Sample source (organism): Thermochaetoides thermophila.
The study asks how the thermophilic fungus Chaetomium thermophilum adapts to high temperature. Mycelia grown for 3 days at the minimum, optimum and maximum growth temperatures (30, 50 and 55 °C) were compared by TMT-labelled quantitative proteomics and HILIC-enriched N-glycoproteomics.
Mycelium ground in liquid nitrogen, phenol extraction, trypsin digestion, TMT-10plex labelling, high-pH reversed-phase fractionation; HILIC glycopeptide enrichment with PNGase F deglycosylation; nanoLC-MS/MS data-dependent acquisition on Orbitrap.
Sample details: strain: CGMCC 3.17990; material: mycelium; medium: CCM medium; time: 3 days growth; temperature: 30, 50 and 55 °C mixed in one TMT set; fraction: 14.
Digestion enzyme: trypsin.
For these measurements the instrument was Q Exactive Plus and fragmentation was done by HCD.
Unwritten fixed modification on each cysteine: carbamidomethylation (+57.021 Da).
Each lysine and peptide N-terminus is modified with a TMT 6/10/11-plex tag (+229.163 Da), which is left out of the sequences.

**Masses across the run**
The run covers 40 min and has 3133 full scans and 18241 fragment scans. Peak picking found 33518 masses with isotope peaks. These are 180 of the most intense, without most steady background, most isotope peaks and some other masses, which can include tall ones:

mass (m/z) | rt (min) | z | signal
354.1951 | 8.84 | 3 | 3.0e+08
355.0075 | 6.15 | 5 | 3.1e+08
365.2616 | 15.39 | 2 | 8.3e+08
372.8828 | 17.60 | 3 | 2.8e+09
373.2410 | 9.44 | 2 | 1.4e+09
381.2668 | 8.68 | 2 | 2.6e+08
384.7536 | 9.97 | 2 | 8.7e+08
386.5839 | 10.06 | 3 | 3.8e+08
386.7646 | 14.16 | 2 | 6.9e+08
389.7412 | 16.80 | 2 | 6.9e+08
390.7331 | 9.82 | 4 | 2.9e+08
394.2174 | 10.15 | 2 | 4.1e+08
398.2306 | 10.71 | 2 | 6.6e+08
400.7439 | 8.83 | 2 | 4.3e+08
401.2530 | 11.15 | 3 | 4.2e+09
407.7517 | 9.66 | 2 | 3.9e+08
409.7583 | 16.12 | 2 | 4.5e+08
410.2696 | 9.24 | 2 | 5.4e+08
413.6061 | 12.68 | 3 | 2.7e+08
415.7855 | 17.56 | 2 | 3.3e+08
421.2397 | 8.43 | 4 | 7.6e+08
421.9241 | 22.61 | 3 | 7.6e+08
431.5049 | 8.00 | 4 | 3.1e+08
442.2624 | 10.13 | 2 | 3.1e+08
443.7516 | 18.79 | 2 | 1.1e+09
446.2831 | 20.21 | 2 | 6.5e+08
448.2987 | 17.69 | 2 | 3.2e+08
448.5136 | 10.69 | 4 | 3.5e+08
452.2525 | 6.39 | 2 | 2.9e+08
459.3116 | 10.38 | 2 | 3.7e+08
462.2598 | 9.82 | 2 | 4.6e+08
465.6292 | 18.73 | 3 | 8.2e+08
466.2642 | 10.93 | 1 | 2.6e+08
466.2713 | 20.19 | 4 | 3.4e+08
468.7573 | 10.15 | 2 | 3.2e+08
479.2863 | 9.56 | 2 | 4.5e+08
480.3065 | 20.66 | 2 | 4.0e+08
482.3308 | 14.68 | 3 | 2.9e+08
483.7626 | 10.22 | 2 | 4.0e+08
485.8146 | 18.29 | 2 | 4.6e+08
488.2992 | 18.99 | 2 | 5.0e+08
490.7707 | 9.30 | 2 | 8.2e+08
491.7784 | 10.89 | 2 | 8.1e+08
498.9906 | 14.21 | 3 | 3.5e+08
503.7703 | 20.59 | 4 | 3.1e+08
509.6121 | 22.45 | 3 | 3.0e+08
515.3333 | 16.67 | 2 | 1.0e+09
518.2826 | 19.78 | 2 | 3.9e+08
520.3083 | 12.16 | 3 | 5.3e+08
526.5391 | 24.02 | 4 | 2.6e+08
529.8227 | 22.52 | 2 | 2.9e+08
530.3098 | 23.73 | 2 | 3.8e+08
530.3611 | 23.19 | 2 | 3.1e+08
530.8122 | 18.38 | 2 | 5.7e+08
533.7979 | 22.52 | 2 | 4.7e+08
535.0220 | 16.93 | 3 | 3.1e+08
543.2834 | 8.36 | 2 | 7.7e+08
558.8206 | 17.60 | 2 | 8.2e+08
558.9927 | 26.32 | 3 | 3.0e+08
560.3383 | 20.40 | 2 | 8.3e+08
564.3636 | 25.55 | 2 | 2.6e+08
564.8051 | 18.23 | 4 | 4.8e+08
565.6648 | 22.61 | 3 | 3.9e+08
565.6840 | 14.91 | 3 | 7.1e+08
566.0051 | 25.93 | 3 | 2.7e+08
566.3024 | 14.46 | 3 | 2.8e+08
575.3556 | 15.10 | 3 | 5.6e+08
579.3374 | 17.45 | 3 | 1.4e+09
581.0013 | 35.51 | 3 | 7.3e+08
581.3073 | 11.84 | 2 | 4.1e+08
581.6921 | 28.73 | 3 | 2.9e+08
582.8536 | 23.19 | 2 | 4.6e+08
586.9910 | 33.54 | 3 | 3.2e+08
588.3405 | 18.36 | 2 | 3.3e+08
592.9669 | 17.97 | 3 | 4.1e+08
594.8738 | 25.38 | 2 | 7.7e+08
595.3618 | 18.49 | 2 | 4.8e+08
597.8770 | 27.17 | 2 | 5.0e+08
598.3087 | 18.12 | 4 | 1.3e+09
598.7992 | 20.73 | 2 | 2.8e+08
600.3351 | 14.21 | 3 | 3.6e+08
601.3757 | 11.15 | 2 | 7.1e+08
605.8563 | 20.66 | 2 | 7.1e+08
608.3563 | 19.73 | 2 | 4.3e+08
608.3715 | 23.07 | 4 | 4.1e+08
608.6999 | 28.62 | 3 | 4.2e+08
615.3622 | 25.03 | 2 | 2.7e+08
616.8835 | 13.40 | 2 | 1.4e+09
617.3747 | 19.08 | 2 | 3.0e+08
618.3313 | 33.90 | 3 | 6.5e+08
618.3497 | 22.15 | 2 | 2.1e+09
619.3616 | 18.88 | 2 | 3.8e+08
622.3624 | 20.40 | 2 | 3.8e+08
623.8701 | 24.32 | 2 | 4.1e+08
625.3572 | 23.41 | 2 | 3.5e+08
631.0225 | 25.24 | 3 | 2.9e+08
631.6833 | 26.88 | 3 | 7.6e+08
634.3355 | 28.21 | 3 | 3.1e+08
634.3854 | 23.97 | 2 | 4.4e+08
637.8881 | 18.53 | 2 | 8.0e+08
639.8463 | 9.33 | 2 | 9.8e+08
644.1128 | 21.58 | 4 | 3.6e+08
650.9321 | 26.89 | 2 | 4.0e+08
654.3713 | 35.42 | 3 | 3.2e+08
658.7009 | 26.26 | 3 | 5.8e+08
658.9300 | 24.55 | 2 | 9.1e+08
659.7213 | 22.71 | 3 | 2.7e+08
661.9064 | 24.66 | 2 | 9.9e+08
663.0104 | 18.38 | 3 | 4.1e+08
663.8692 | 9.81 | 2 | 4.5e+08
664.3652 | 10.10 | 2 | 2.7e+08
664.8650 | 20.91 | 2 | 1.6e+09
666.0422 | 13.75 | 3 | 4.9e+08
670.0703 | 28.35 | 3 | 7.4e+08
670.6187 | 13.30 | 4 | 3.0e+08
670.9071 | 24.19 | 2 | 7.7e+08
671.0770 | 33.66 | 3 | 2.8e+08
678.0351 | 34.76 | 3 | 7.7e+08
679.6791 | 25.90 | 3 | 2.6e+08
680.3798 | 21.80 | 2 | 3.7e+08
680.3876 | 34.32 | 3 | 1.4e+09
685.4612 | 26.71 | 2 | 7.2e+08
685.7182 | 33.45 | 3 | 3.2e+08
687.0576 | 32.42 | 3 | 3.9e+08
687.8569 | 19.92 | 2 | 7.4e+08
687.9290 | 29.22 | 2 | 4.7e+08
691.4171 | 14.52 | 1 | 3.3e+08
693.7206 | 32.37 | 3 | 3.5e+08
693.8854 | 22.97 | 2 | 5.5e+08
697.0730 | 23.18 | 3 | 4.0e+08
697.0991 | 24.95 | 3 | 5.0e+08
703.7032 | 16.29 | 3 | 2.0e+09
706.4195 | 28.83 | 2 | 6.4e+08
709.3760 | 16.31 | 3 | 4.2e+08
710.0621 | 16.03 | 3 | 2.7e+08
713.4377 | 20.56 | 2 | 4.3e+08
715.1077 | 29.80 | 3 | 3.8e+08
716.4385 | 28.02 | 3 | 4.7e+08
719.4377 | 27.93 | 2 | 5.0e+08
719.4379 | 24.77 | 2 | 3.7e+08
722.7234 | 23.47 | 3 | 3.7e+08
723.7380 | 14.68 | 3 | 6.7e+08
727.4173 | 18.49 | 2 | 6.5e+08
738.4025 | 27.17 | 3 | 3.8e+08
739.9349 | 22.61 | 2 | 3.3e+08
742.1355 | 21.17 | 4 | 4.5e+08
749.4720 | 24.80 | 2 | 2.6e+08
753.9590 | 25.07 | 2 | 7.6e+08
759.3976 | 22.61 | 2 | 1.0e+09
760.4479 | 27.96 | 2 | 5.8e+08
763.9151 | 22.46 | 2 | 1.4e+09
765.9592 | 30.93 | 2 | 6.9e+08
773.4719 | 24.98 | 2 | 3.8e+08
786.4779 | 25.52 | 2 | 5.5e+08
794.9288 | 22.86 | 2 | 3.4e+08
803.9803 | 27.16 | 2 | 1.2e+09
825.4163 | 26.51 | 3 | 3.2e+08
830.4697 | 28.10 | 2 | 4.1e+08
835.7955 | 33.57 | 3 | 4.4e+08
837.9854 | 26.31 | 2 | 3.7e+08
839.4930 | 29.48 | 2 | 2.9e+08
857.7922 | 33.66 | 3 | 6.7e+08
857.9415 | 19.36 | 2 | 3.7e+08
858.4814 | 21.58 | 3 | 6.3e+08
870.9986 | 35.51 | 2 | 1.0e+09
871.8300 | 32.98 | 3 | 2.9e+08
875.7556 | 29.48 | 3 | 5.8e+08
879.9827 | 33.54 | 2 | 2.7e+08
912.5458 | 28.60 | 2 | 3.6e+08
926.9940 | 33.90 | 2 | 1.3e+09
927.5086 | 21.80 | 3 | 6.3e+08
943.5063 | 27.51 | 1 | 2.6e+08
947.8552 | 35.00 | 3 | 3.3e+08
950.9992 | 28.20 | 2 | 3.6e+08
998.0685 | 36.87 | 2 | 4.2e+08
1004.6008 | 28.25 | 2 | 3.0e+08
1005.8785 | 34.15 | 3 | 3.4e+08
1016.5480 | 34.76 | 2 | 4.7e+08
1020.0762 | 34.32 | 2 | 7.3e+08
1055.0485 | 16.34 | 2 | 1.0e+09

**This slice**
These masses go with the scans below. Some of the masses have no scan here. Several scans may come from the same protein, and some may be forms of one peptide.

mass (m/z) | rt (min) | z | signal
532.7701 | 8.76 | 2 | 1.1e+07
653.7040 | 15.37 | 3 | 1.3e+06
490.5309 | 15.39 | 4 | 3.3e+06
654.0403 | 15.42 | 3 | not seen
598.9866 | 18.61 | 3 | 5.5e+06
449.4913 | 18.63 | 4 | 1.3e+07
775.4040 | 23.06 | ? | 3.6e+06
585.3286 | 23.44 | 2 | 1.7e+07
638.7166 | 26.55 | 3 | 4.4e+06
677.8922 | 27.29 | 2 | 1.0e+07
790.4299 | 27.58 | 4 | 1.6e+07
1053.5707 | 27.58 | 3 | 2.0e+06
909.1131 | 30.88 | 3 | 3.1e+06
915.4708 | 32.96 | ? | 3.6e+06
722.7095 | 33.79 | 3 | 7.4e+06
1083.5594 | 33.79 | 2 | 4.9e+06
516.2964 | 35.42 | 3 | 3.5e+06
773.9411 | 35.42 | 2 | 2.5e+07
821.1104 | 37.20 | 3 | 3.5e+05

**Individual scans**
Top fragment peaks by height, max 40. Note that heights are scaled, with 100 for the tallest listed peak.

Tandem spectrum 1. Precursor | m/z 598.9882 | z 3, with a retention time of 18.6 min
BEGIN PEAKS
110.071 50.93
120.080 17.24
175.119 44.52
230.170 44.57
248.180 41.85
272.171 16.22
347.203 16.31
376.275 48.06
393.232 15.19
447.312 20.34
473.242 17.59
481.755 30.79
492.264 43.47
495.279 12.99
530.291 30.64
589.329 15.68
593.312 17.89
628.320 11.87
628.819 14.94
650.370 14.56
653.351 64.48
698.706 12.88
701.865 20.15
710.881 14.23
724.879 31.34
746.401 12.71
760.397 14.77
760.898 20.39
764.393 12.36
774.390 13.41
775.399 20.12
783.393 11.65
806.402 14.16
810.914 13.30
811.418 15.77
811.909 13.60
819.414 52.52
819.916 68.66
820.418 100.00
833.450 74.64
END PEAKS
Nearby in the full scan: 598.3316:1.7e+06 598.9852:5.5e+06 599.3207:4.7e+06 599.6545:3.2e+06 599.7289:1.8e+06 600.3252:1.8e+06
Candidate peptides:
* YHFERPFLEATR (confident)
Source protein: Cullin-1 (CTHT_0039150, G0S3W8, Chaetomium thermophilum)
Labelled peaks: H immonium = 110.071 | F immonium = 120.080 | y(1) = 175.119 | intact tag = 230.170 | y(3) = 347.203 | b(1) = 393.232 | b(5)-NH3 2+ = 473.242 | b(5) 2+ = 481.755 | y(8) 2+ = 495.279 | b(2) = 530.291 | y(5) = 589.329 | p-NH3 3+ = 593.312 | y(11) 2+ = 701.865 | b(9) 2+ = 724.879 | b(10) 2+ = 760.397 | b(10) 2+ isotope = 760.898 | b(4) = 806.402 | b(11) 2+ = 810.914 | b(11) 2+ isotope = 811.418 | y(7) = 833.450

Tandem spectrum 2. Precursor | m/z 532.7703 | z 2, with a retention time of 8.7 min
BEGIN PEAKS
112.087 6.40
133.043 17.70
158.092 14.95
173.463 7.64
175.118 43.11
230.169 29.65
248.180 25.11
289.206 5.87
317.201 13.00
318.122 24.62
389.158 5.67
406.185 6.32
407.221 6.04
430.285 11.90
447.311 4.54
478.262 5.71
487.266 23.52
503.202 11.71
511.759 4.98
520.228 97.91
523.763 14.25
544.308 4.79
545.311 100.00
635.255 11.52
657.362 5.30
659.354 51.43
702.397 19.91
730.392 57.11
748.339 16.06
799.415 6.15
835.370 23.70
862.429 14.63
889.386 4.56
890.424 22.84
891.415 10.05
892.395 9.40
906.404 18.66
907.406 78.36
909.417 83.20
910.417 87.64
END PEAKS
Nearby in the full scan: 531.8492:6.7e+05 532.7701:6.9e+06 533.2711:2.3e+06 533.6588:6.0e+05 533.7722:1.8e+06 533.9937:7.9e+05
Candidate peptides:
* SLDNACR (confident)
Source protein: Cullin-1 (CTHT_0039150, G0S3W8, Chaetomium thermophilum)
Labelled peaks: R-NH3 immonium = 112.087 | C(cam) immonium = 133.043 | y(1)-NH3 = 158.092 | y(1) = 175.118 | intact tag = 230.169 | a(1) = 289.206 | b(1) = 317.201 | y(2)-NH3 = 318.122 | y(3)-NH3 = 389.158 | y(3) = 406.185 | b(2) = 430.285 | y(4)-NH3 = 503.202 | y(4) = 520.228 | p-H2O 2+ = 523.763 | b(3) = 545.311 | y(5) = 635.255 | b(4) = 659.354 | a(5) = 702.397 | b(5) = 730.392 | y(6) = 748.339 | a(6) = 862.429 | b(6) = 890.424

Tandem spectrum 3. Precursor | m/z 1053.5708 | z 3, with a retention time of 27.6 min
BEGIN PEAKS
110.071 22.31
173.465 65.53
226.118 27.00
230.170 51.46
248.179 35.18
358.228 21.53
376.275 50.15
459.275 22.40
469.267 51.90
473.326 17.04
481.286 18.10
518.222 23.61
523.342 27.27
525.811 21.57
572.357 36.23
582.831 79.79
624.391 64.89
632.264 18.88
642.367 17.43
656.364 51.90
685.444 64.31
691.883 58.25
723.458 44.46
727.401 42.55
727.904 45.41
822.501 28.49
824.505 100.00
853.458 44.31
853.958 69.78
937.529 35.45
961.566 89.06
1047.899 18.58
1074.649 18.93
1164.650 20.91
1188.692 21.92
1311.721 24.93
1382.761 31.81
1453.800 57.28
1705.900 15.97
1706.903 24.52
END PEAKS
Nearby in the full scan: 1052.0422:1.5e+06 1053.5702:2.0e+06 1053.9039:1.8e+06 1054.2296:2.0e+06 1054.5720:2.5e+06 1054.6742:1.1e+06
Candidate peptides:
* QTIIHDLNFAAPQYENIHTVTFK (confident)
Source protein: YEATS domain-containing protein (CTHT_0026540, G0S6K5, Chaetomium thermophilum)
Labelled peaks: H immonium = 110.071 | internal PQ = 226.118 | intact tag = 230.170 | b(1) = 358.228 | y(1) = 376.275 | b(2) = 459.275 | b(6) 2+ = 469.267 | y(6) 2+ = 481.286 | internal PQYE = 518.222 | y(2) = 523.342 | b(7) 2+ = 525.811 | b(3) = 572.357 | b(8) 2+ = 582.831 | y(3) = 624.391 | internal PQYEN = 632.264 | b(9) 2+ = 656.364 | b(4) = 685.444 | b(10) 2+ = 691.883 | y(4) = 723.458 | b(11) 2+ = 727.401 | b(11) 2+ isotope = 727.904 | b(5) = 822.501 | y(5) = 824.505 | y(12) 2+ = 853.458 | y(12) 2+ isotope = 853.958 | b(6) = 937.529 | y(6) = 961.566 | p-NH3 3+ = 1047.899 | y(7) = 1074.649 | b(8) = 1164.650 | y(8) = 1188.692 | b(9) = 1311.721 | b(10) = 1382.761 | b(11) = 1453.800 | y(12) = 1705.900 | y(12) isotope = 1706.903

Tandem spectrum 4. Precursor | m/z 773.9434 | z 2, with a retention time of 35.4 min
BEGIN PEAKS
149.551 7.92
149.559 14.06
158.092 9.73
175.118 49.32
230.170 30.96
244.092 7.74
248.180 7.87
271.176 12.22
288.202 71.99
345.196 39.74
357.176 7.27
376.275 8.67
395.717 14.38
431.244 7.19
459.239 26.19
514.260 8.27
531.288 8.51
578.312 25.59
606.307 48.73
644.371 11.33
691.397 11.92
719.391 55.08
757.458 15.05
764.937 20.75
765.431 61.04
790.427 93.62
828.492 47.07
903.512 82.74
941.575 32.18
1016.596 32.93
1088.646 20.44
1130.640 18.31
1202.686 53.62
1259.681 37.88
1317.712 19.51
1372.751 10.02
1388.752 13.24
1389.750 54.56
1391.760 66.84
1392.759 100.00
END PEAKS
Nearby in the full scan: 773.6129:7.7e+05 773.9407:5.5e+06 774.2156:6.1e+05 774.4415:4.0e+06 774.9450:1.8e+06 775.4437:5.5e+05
Candidate peptides:
* DNFIALLNELR (confident)
Source protein: Uncharacterized protein (CTHT_0059960, G0SEW7, Chaetomium thermophilum)
Labelled peaks: y(1)-NH3 = 158.092 | y(1) = 175.118 | intact tag = 230.170 | internal NE = 244.092 | y(2)-NH3 = 271.176 | y(2) = 288.202 | b(1) = 345.196 | internal LNE = 357.176 | a(2) = 431.244 | b(2) = 459.239 | y(4)-NH3 = 514.260 | y(4) = 531.288 | a(3) = 578.312 | b(3) = 606.307 | y(5) = 644.371 | a(4) = 691.397 | b(4) = 719.391 | y(6) = 757.458 | p-H2O 2+ = 764.937 | p-NH3 2+ = 765.431 | b(5) = 790.427 | y(7) = 828.492 | b(6) = 903.512 | y(8) = 941.575 | b(7) = 1016.596 | y(9) = 1088.646 | b(8) = 1130.640 | y(10) = 1202.686 | b(9) = 1259.681

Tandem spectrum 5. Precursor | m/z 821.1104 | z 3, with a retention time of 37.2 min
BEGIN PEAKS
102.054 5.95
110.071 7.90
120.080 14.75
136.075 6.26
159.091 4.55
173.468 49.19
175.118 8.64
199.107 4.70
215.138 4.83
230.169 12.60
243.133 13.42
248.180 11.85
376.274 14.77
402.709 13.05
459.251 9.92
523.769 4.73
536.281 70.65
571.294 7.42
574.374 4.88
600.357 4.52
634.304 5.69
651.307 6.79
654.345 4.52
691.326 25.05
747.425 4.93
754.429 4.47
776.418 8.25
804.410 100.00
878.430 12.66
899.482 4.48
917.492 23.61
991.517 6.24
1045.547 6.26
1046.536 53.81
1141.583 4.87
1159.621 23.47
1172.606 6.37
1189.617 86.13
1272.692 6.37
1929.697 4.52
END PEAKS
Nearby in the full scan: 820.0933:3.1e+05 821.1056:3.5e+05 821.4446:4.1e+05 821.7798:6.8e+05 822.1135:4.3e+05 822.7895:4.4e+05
Candidate peptides:
* SAMDGLIELLPTLNLDPYTR (confident)
Source protein: Uncharacterized protein (CTHT_0059960, G0SEW7, Chaetomium thermophilum)
Labelled peaks: E immonium = 102.054 | Y immonium = 136.075 | y(1) = 175.118 | internal PT = 199.107 | internal TL = 215.138 | intact tag = 230.169 | internal IE = 243.133 | y(4) = 536.281 | b(4) = 634.304 | y(5) = 651.307 | internal PTLNLD = 654.345 | b(5) = 691.326 | a(6) = 776.418 | b(6) = 804.410 | y(7) = 878.430 | b(7)-H2O = 899.482 | b(7) = 917.492 | y(8) = 991.517 | b(8) = 1046.536 | b(9) = 1159.621 | y(10) = 1189.617 | b(10) = 1272.692

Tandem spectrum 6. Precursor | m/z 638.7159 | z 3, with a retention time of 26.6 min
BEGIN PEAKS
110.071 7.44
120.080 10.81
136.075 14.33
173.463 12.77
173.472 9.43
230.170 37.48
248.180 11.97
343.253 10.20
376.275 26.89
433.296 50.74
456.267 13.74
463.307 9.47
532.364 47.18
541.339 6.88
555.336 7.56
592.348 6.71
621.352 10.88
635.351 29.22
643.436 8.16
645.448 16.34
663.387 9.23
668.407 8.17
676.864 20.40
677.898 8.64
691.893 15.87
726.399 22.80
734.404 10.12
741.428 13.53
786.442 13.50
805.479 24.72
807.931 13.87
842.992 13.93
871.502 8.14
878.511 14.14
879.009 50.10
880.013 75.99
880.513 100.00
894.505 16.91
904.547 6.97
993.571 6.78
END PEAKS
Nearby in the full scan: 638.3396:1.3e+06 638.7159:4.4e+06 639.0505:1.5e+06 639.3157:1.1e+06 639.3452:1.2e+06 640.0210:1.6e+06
Candidate peptides:
* IWRPEVVCIVGK (confident)
Source protein: Hydrolase-like protein (CTHT_0058600, G0SCW4, Chaetomium thermophilum)
Labelled peaks: intact tag = 230.170 | b(1) = 343.253 | y(1) = 376.275 | y(2) = 433.296 | b(5) 2+ = 456.267 | y(3) = 532.364 | b(7) 2+ = 555.336 | b(8) 2+ = 635.351 | y(4) = 645.448 | b(3)-NH3 = 668.407 | b(9) 2+ = 691.893 | b(10) 2+ = 741.428 | y(11) 2+ = 786.442 | y(5) = 805.479 | b(5)-NH3 = 894.505 | y(6) = 904.547 | b(6)-NH3 = 993.571

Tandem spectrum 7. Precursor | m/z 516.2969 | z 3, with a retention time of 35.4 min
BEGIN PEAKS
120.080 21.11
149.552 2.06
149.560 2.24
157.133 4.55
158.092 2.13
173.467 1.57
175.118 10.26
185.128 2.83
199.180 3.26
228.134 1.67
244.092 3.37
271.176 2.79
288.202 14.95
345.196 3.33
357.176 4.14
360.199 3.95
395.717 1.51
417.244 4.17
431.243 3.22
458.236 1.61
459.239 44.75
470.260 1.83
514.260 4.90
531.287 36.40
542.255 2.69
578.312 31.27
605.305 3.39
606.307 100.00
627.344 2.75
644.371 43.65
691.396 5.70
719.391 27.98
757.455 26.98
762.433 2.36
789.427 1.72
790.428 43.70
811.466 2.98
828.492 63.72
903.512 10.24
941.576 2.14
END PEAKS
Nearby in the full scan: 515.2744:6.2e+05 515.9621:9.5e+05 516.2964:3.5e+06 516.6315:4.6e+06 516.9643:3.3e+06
Same neutral mass as scan 4, in a different charge state and at about the same time. The peaks in common include scan 4's b(6), y(1), y(2), y(4), y(5), y(6), y(7) and y(8).
Candidate peptides:
* DNFIALLNELR (confident)
Source protein: Uncharacterized protein (CTHT_0059960, G0SEW7, Chaetomium thermophilum)
Labelled peaks: F immonium = 120.080 | internal IA-CO = 157.133 | y(1)-NH3 = 158.092 | y(1) = 175.118 | internal IA = 185.128 | internal LN = 228.134 | internal NE = 244.092 | y(2)-NH3 = 271.176 | y(2) = 288.202 | b(1) = 345.196 | internal LNE = 357.176 | y(3) = 417.244 | a(2) = 431.243 | b(2) = 459.239 | internal LLNE = 470.260 | y(4)-NH3 = 514.260 | y(4) = 531.287 | a(3) = 578.312 | b(3) = 606.307 | y(5)-NH3 = 627.344 | y(5) = 644.371 | a(4) = 691.396 | b(4) = 719.391 | y(6) = 757.455 | a(5) = 762.433 | b(5) = 790.428 | y(7)-NH3 = 811.466 | y(7) = 828.492 | b(6) = 903.512 | y(8) = 941.576

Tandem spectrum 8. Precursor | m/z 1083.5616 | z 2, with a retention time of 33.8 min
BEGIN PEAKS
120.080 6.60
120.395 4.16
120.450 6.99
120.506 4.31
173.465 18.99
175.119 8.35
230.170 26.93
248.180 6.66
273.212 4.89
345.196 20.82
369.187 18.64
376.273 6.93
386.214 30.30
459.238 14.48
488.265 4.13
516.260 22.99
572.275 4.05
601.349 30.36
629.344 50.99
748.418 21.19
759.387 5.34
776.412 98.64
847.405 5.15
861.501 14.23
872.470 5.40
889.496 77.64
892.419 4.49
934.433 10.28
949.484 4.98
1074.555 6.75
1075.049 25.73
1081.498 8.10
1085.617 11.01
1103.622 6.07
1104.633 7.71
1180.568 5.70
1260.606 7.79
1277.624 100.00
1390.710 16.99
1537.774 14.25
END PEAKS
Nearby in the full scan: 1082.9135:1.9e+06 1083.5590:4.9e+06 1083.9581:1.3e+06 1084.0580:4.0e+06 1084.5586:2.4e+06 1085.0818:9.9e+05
Candidate peptides:
* DNGLFIPVFSFQGEPNR (confident)
Source protein: ubiquitinyl hydrolase 1 (CTHT_0061210, G0SF90, Chaetomium thermophilum)
Labelled peaks: F immonium = 120.080 | y(1) = 175.119 | intact tag = 230.170 | b(1) = 345.196 | y(3)-NH3 = 369.187 | y(3) = 386.214 | b(2) = 459.238 | a(3) = 488.265 | b(3) = 516.260 | y(5) = 572.275 | a(4) = 601.349 | b(4) = 629.344 | a(5) = 748.418 | b(5)-NH3 = 759.387 | b(5) = 776.412 | y(7) = 847.405 | a(6) = 861.501 | b(6)-NH3 = 872.470 | b(6) = 889.496 | y(8) = 934.433 | p-H2O 2+ = 1074.555 | p-NH3 2+ = 1075.049 | y(9) = 1081.498 | b(8) = 1085.617 | y(10) = 1180.568 | y(11)-NH3 = 1260.606 | y(11) = 1277.624 | y(12) = 1390.710 | y(13) = 1537.774

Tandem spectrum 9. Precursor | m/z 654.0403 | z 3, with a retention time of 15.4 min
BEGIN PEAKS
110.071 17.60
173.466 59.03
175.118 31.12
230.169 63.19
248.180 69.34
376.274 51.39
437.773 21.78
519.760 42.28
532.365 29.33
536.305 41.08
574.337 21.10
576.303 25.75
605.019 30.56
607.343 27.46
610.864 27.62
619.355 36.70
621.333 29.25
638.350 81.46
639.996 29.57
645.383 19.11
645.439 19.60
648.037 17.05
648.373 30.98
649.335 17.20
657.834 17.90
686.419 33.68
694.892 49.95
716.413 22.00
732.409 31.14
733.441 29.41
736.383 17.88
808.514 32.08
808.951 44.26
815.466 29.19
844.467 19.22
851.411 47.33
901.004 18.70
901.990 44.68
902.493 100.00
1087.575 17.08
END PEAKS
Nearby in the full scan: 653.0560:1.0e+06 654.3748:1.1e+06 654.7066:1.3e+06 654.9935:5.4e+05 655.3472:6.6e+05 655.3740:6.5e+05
Candidate peptides:
* EREEQHLYLGVK selected as M+1 (likely)
Source protein: ubiquitinyl hydrolase 1 (CTHT_0061210, G0SF90, Chaetomium thermophilum), if the peptide is right
Labelled peaks: H immonium = 110.071 | intact tag = 230.169 | y(1) = 376.274 | b(6) 2+ = 519.760 | y(3) = 532.365 | b(7) 2+ = 576.303 | b(8) 2+ = 657.834 | y(5) = 808.514

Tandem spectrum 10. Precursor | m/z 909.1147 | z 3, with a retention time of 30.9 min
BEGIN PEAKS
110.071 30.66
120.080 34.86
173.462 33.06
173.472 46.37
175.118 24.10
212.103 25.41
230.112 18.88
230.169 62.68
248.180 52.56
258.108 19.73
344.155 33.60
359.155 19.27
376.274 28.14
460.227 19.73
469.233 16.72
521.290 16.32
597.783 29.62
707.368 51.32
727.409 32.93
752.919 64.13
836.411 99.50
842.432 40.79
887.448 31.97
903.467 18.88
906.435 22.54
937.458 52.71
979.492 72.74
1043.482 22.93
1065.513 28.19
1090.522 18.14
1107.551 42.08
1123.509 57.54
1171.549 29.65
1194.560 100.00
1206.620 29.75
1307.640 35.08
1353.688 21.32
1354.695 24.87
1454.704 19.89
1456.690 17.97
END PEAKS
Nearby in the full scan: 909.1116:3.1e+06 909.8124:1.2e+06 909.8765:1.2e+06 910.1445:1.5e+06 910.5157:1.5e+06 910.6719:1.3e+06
Candidate peptides:
* SFGWETQEIFVQHDVQELM[Oxidation]R selected as M+1 (confident)
Source protein: ubiquitinyl hydrolase 1 (CTHT_0061210, G0SF90, Chaetomium thermophilum)
Labelled peaks: H immonium = 110.071 | F immonium = 120.080 | y(1) = 175.118 | intact tag = 230.169 | internal ETQ = 359.155 | b(3) = 521.290 | b(4) = 707.368 | y(6)-CH4SO = 727.409 | b(5) = 836.411 | y(7)-CH4SO = 842.432 | p-CH4SO 3+ = 887.448 | y(7) = 906.435 | b(6) = 937.458 | y(8)-CH4SO = 979.492 | y(8) = 1043.482 | b(7) = 1065.513 | y(9)-CH4SO = 1107.551 | y(9) = 1171.549 | b(8) = 1194.560 | y(10)-CH4SO = 1206.620 | b(9) = 1307.640 | y(11)-CH4SO = 1353.688 | y(11)-CH4SO isotope = 1354.695 | b(10) = 1454.704

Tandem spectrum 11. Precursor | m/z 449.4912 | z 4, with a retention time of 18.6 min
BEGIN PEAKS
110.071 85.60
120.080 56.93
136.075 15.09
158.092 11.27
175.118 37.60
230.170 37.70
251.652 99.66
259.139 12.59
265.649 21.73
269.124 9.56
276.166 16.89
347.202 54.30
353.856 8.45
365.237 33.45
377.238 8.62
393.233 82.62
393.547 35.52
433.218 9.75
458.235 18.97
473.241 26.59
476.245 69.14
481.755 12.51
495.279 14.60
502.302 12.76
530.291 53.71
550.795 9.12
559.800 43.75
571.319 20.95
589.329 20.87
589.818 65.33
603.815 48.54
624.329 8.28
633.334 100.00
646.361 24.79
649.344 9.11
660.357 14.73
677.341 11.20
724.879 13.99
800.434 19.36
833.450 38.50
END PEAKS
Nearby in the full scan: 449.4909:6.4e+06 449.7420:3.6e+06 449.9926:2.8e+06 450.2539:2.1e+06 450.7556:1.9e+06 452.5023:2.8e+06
The same neutral mass as scan 1, at another charge and at about the same time. The peaks in common include scan 1's b(2), b(5) 2+, b(9) 2+, y(1), y(3), y(5), y(7) and y(8) 2+.
Candidate peptides:
* YHFERPFLEATR (confident)
Source protein: Cullin-1 (CTHT_0039150, G0S3W8, Chaetomium thermophilum)
Labelled peaks: H immonium = 110.071 | F immonium = 120.080 | Y immonium = 136.075 | y(1)-NH3 = 158.092 | y(1) = 175.118 | intact tag = 230.170 | y(2)-NH3 = 259.139 | b(2) 2+ = 265.649 | y(2) = 276.166 | y(3) = 347.202 | b(6) 3+ = 353.856 | a(1) = 365.237 | b(1) = 393.233 | internal FER = 433.218 | y(4)-H2O = 458.235 | b(5)-NH3 2+ = 473.241 | y(4) = 476.245 | b(5) 2+ = 481.755 | y(8) 2+ = 495.279 | a(2) = 502.302 | b(2) = 530.291 | y(9)-H2O 2+ = 550.795 | y(9) 2+ = 559.800 | y(5)-H2O = 571.319 | y(5) = 589.329 | b(7) 2+ = 603.815 | y(10)-H2O 2+ = 624.329 | y(10) 2+ = 633.334 | b(8) 2+ = 660.357 | b(9) 2+ = 724.879 | y(7) = 833.450

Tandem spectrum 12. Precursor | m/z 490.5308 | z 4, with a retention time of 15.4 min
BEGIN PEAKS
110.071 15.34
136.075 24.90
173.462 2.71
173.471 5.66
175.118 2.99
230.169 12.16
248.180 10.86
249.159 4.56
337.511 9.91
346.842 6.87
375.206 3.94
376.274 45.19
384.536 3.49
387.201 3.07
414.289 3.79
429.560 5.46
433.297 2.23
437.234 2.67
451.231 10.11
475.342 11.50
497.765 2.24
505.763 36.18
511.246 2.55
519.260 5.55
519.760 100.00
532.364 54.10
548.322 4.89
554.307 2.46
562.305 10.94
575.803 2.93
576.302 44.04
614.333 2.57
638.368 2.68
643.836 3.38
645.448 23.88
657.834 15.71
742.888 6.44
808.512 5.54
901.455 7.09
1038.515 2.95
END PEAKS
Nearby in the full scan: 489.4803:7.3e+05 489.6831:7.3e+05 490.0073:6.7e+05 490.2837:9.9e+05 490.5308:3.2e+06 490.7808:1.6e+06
Candidate peptides:
* EREEQHLYLGVK (confident)
Source protein: ubiquitinyl hydrolase 1 (CTHT_0061210, G0SF90, Chaetomium thermophilum)
Labelled peaks: H immonium = 110.071 | Y immonium = 136.075 | intact tag = 230.169 | b(6) 3+ = 346.842 | y(1) = 376.274 | b(7) 3+ = 384.536 | b(4) 2+ = 387.201 | b(5) 2+ = 451.231 | y(2) = 475.342 | b(6)-NH3 2+ = 511.246 | b(6) 2+ = 519.760 | y(3) = 532.364 | b(7) 2+ = 576.302 | y(4) = 645.448 | b(8) 2+ = 657.834 | b(10) 2+ = 742.888 | y(5) = 808.512 | b(5) = 901.455 | b(6) = 1038.515

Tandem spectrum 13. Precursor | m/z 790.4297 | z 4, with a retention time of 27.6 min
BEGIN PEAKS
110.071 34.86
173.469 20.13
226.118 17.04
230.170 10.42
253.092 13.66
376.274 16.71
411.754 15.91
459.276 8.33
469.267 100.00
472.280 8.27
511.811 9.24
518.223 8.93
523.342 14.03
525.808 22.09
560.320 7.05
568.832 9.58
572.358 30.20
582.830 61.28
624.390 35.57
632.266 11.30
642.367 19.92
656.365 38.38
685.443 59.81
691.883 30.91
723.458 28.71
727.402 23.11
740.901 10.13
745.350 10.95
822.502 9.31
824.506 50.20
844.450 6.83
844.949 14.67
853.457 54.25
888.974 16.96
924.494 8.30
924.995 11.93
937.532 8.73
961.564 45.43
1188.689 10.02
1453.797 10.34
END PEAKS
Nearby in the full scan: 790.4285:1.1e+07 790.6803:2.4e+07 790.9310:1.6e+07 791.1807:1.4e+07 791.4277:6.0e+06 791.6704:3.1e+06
The same neutral mass as scan 3, in a different charge state and at about the same time. Recurring here: scan 3's y(1), y(2), y(3), y(4), y(5), y(6), y(8) and y(12) 2+.
Candidate peptides:
* QTIIHDLNFAAPQYENIHTVTFK (confident)
Source protein: YEATS domain-containing protein (CTHT_0026540, G0S6K5, Chaetomium thermophilum)
Labelled peaks: H immonium = 110.071 | internal PQ = 226.118 | intact tag = 230.170 | internal HD = 253.092 | y(1) = 376.274 | b(5) 2+ = 411.754 | b(2) = 459.276 | b(6) 2+ = 469.267 | y(6)-H2O 2+ = 472.280 | internal PQYE = 518.223 | y(2) = 523.342 | b(7) 2+ = 525.808 | b(3) = 572.358 | b(8) 2+ = 582.830 | y(3) = 624.390 | internal PQYEN = 632.266 | b(9) 2+ = 656.365 | b(4) = 685.443 | b(10) 2+ = 691.883 | y(4) = 723.458 | b(11) 2+ = 727.402 | y(10) 2+ = 740.901 | internal PQYENI = 745.350 | b(5) = 822.502 | y(5) = 824.506 | y(12)-H2O 2+ = 844.450 | y(12)-NH3 2+ = 844.949 | y(12) 2+ = 853.457 | y(13) 2+ = 888.974 | y(14) 2+ = 924.494 | y(14) 2+ isotope = 924.995 | b(6) = 937.532 | y(6) = 961.564 | y(8) = 1188.689 | b(11) = 1453.797

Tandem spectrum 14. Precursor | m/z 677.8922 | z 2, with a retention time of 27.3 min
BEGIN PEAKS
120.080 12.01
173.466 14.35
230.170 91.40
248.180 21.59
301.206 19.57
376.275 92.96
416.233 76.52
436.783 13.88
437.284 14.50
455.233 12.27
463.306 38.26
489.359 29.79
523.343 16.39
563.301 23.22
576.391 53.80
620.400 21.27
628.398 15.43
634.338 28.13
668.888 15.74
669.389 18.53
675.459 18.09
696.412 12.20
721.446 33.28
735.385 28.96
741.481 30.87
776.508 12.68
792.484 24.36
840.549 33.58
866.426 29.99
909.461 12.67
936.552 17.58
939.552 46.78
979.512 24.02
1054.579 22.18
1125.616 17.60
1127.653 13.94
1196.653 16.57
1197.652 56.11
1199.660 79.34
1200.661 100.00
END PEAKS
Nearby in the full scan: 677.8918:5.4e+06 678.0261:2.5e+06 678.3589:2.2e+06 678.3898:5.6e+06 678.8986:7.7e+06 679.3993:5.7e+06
Candidate peptides:
* ADFATMLK (confident)
Source protein: Uncharacterized protein (CTHT_0059960, G0SEW7, Chaetomium thermophilum)
Labelled peaks: F immonium = 120.080 | intact tag = 230.170 | b(1) = 301.206 | y(1) = 376.275 | b(2) = 416.233 | y(2) = 489.359 | b(3) = 563.301 | y(3) = 620.400 | b(4) = 634.338 | p-H2O 2+ = 668.888 | p-H2O 2+ isotope = 669.389 | y(4) = 721.446 | b(5) = 735.385 | y(5) = 792.484 | b(6) = 866.426 | y(6) = 939.552 | b(7) = 979.512 | y(7) = 1054.579

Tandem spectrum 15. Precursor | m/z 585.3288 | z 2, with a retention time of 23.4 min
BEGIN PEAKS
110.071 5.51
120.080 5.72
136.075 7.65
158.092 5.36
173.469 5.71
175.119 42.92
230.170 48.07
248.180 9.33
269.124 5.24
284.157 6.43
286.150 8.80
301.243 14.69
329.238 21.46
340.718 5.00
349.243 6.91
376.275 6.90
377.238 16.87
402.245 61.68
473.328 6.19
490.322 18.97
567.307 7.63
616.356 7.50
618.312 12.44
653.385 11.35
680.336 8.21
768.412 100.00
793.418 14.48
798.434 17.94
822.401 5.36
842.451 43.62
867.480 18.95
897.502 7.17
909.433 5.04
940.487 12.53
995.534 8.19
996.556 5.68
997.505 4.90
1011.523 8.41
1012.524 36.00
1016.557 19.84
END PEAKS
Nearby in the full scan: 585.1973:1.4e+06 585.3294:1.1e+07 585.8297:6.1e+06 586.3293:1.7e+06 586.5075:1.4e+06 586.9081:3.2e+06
Candidate peptides:
* FLYDVQR (confident)
Source protein: ubiquitinyl hydrolase 1 (CTHT_0061210, G0SF90, Chaetomium thermophilum)
Labelled peaks: F immonium = 120.080 | Y immonium = 136.075 | y(1)-NH3 = 158.092 | y(1) = 175.119 | intact tag = 230.170 | y(2)-NH3 = 286.150 | a(1) = 349.243 | b(1) = 377.238 | y(3) = 402.245 | b(2) = 490.322 | b(3) = 653.385 | y(5) = 680.336 | b(4) = 768.412 | y(6) = 793.418 | b(5) = 867.480 | b(6) = 995.534
Further peaks fit a co-eluting peptide: VPEGWVVR, 2+, precursor 585.85. Ions: y(5) = 616.356 | b(5) = 798.434 | y(7) = 842.451 | b(6) = 897.502

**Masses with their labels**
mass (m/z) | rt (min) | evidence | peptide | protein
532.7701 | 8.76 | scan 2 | SLDNACR | Cullin-1 (G0S3W8)
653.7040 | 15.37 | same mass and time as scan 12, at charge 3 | EREEQHLYLGVK | ubiquitinyl hydrolase 1 (G0SF90)
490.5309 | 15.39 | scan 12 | EREEQHLYLGVK | ubiquitinyl hydrolase 1 (G0SF90)
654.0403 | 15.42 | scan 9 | EREEQHLYLGVK selected as M+1 (uncertain) | ubiquitinyl hydrolase 1 (G0SF90), if the peptide is right
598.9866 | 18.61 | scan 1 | YHFERPFLEATR | Cullin-1 (G0S3W8)
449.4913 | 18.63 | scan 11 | YHFERPFLEATR | Cullin-1 (G0S3W8)
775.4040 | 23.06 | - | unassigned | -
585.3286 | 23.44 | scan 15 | FLYDVQR | ubiquitinyl hydrolase 1 (G0SF90)
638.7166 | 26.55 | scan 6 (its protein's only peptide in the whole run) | IWRPEVVCIVGK | Hydrolase-like protein (G0SCW4) (rests on one peptide)
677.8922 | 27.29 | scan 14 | ADFATMLK | Uncharacterized protein (G0SEW7)
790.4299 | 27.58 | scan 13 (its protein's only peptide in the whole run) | QTIIHDLNFAAPQYENIHTVTFK | YEATS domain-containing protein (G0S6K5) (rests on one peptide)
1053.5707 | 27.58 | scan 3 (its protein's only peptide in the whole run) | QTIIHDLNFAAPQYENIHTVTFK | YEATS domain-containing protein (G0S6K5) (rests on one peptide)
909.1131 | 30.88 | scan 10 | SFGWETQEIFVQHDVQELM[Oxidation]R selected as M+1 | ubiquitinyl hydrolase 1 (G0SF90)
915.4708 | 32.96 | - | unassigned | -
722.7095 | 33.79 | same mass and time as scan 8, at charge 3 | DNGLFIPVFSFQGEPNR | ubiquitinyl hydrolase 1 (G0SF90)
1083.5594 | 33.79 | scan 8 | DNGLFIPVFSFQGEPNR | ubiquitinyl hydrolase 1 (G0SF90)
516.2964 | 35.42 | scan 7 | DNFIALLNELR | Uncharacterized protein (G0SEW7)
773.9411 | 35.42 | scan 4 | DNFIALLNELR | Uncharacterized protein (G0SEW7)
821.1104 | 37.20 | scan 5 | SAMDGLIELLPTLNLDPYTR | Uncharacterized protein (G0SEW7)

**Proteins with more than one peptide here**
- Scans 1, 2 and 11: 2 peptides of Cullin-1 (CTHT_0039150, G0S3W8, Chaetomium thermophilum). These scans cover residues 223-234 and 388-394 of its 765 residues.
- Scans 4, 5, 7 and 14: 3 peptides of Uncharacterized protein (CTHT_0059960, G0SEW7, Chaetomium thermophilum). These scans cover residues 221-228, 286-305 and 368-378 of its 888 residues.
- Scans 8, 10, 12 and 15: 4 peptides of ubiquitinyl hydrolase 1 (CTHT_0061210, G0SF90, Chaetomium thermophilum). These scans cover residues 322-341, 450-456, 611-622 and 1087-1103 of its 1195 residues. Scan 9 may belong here too.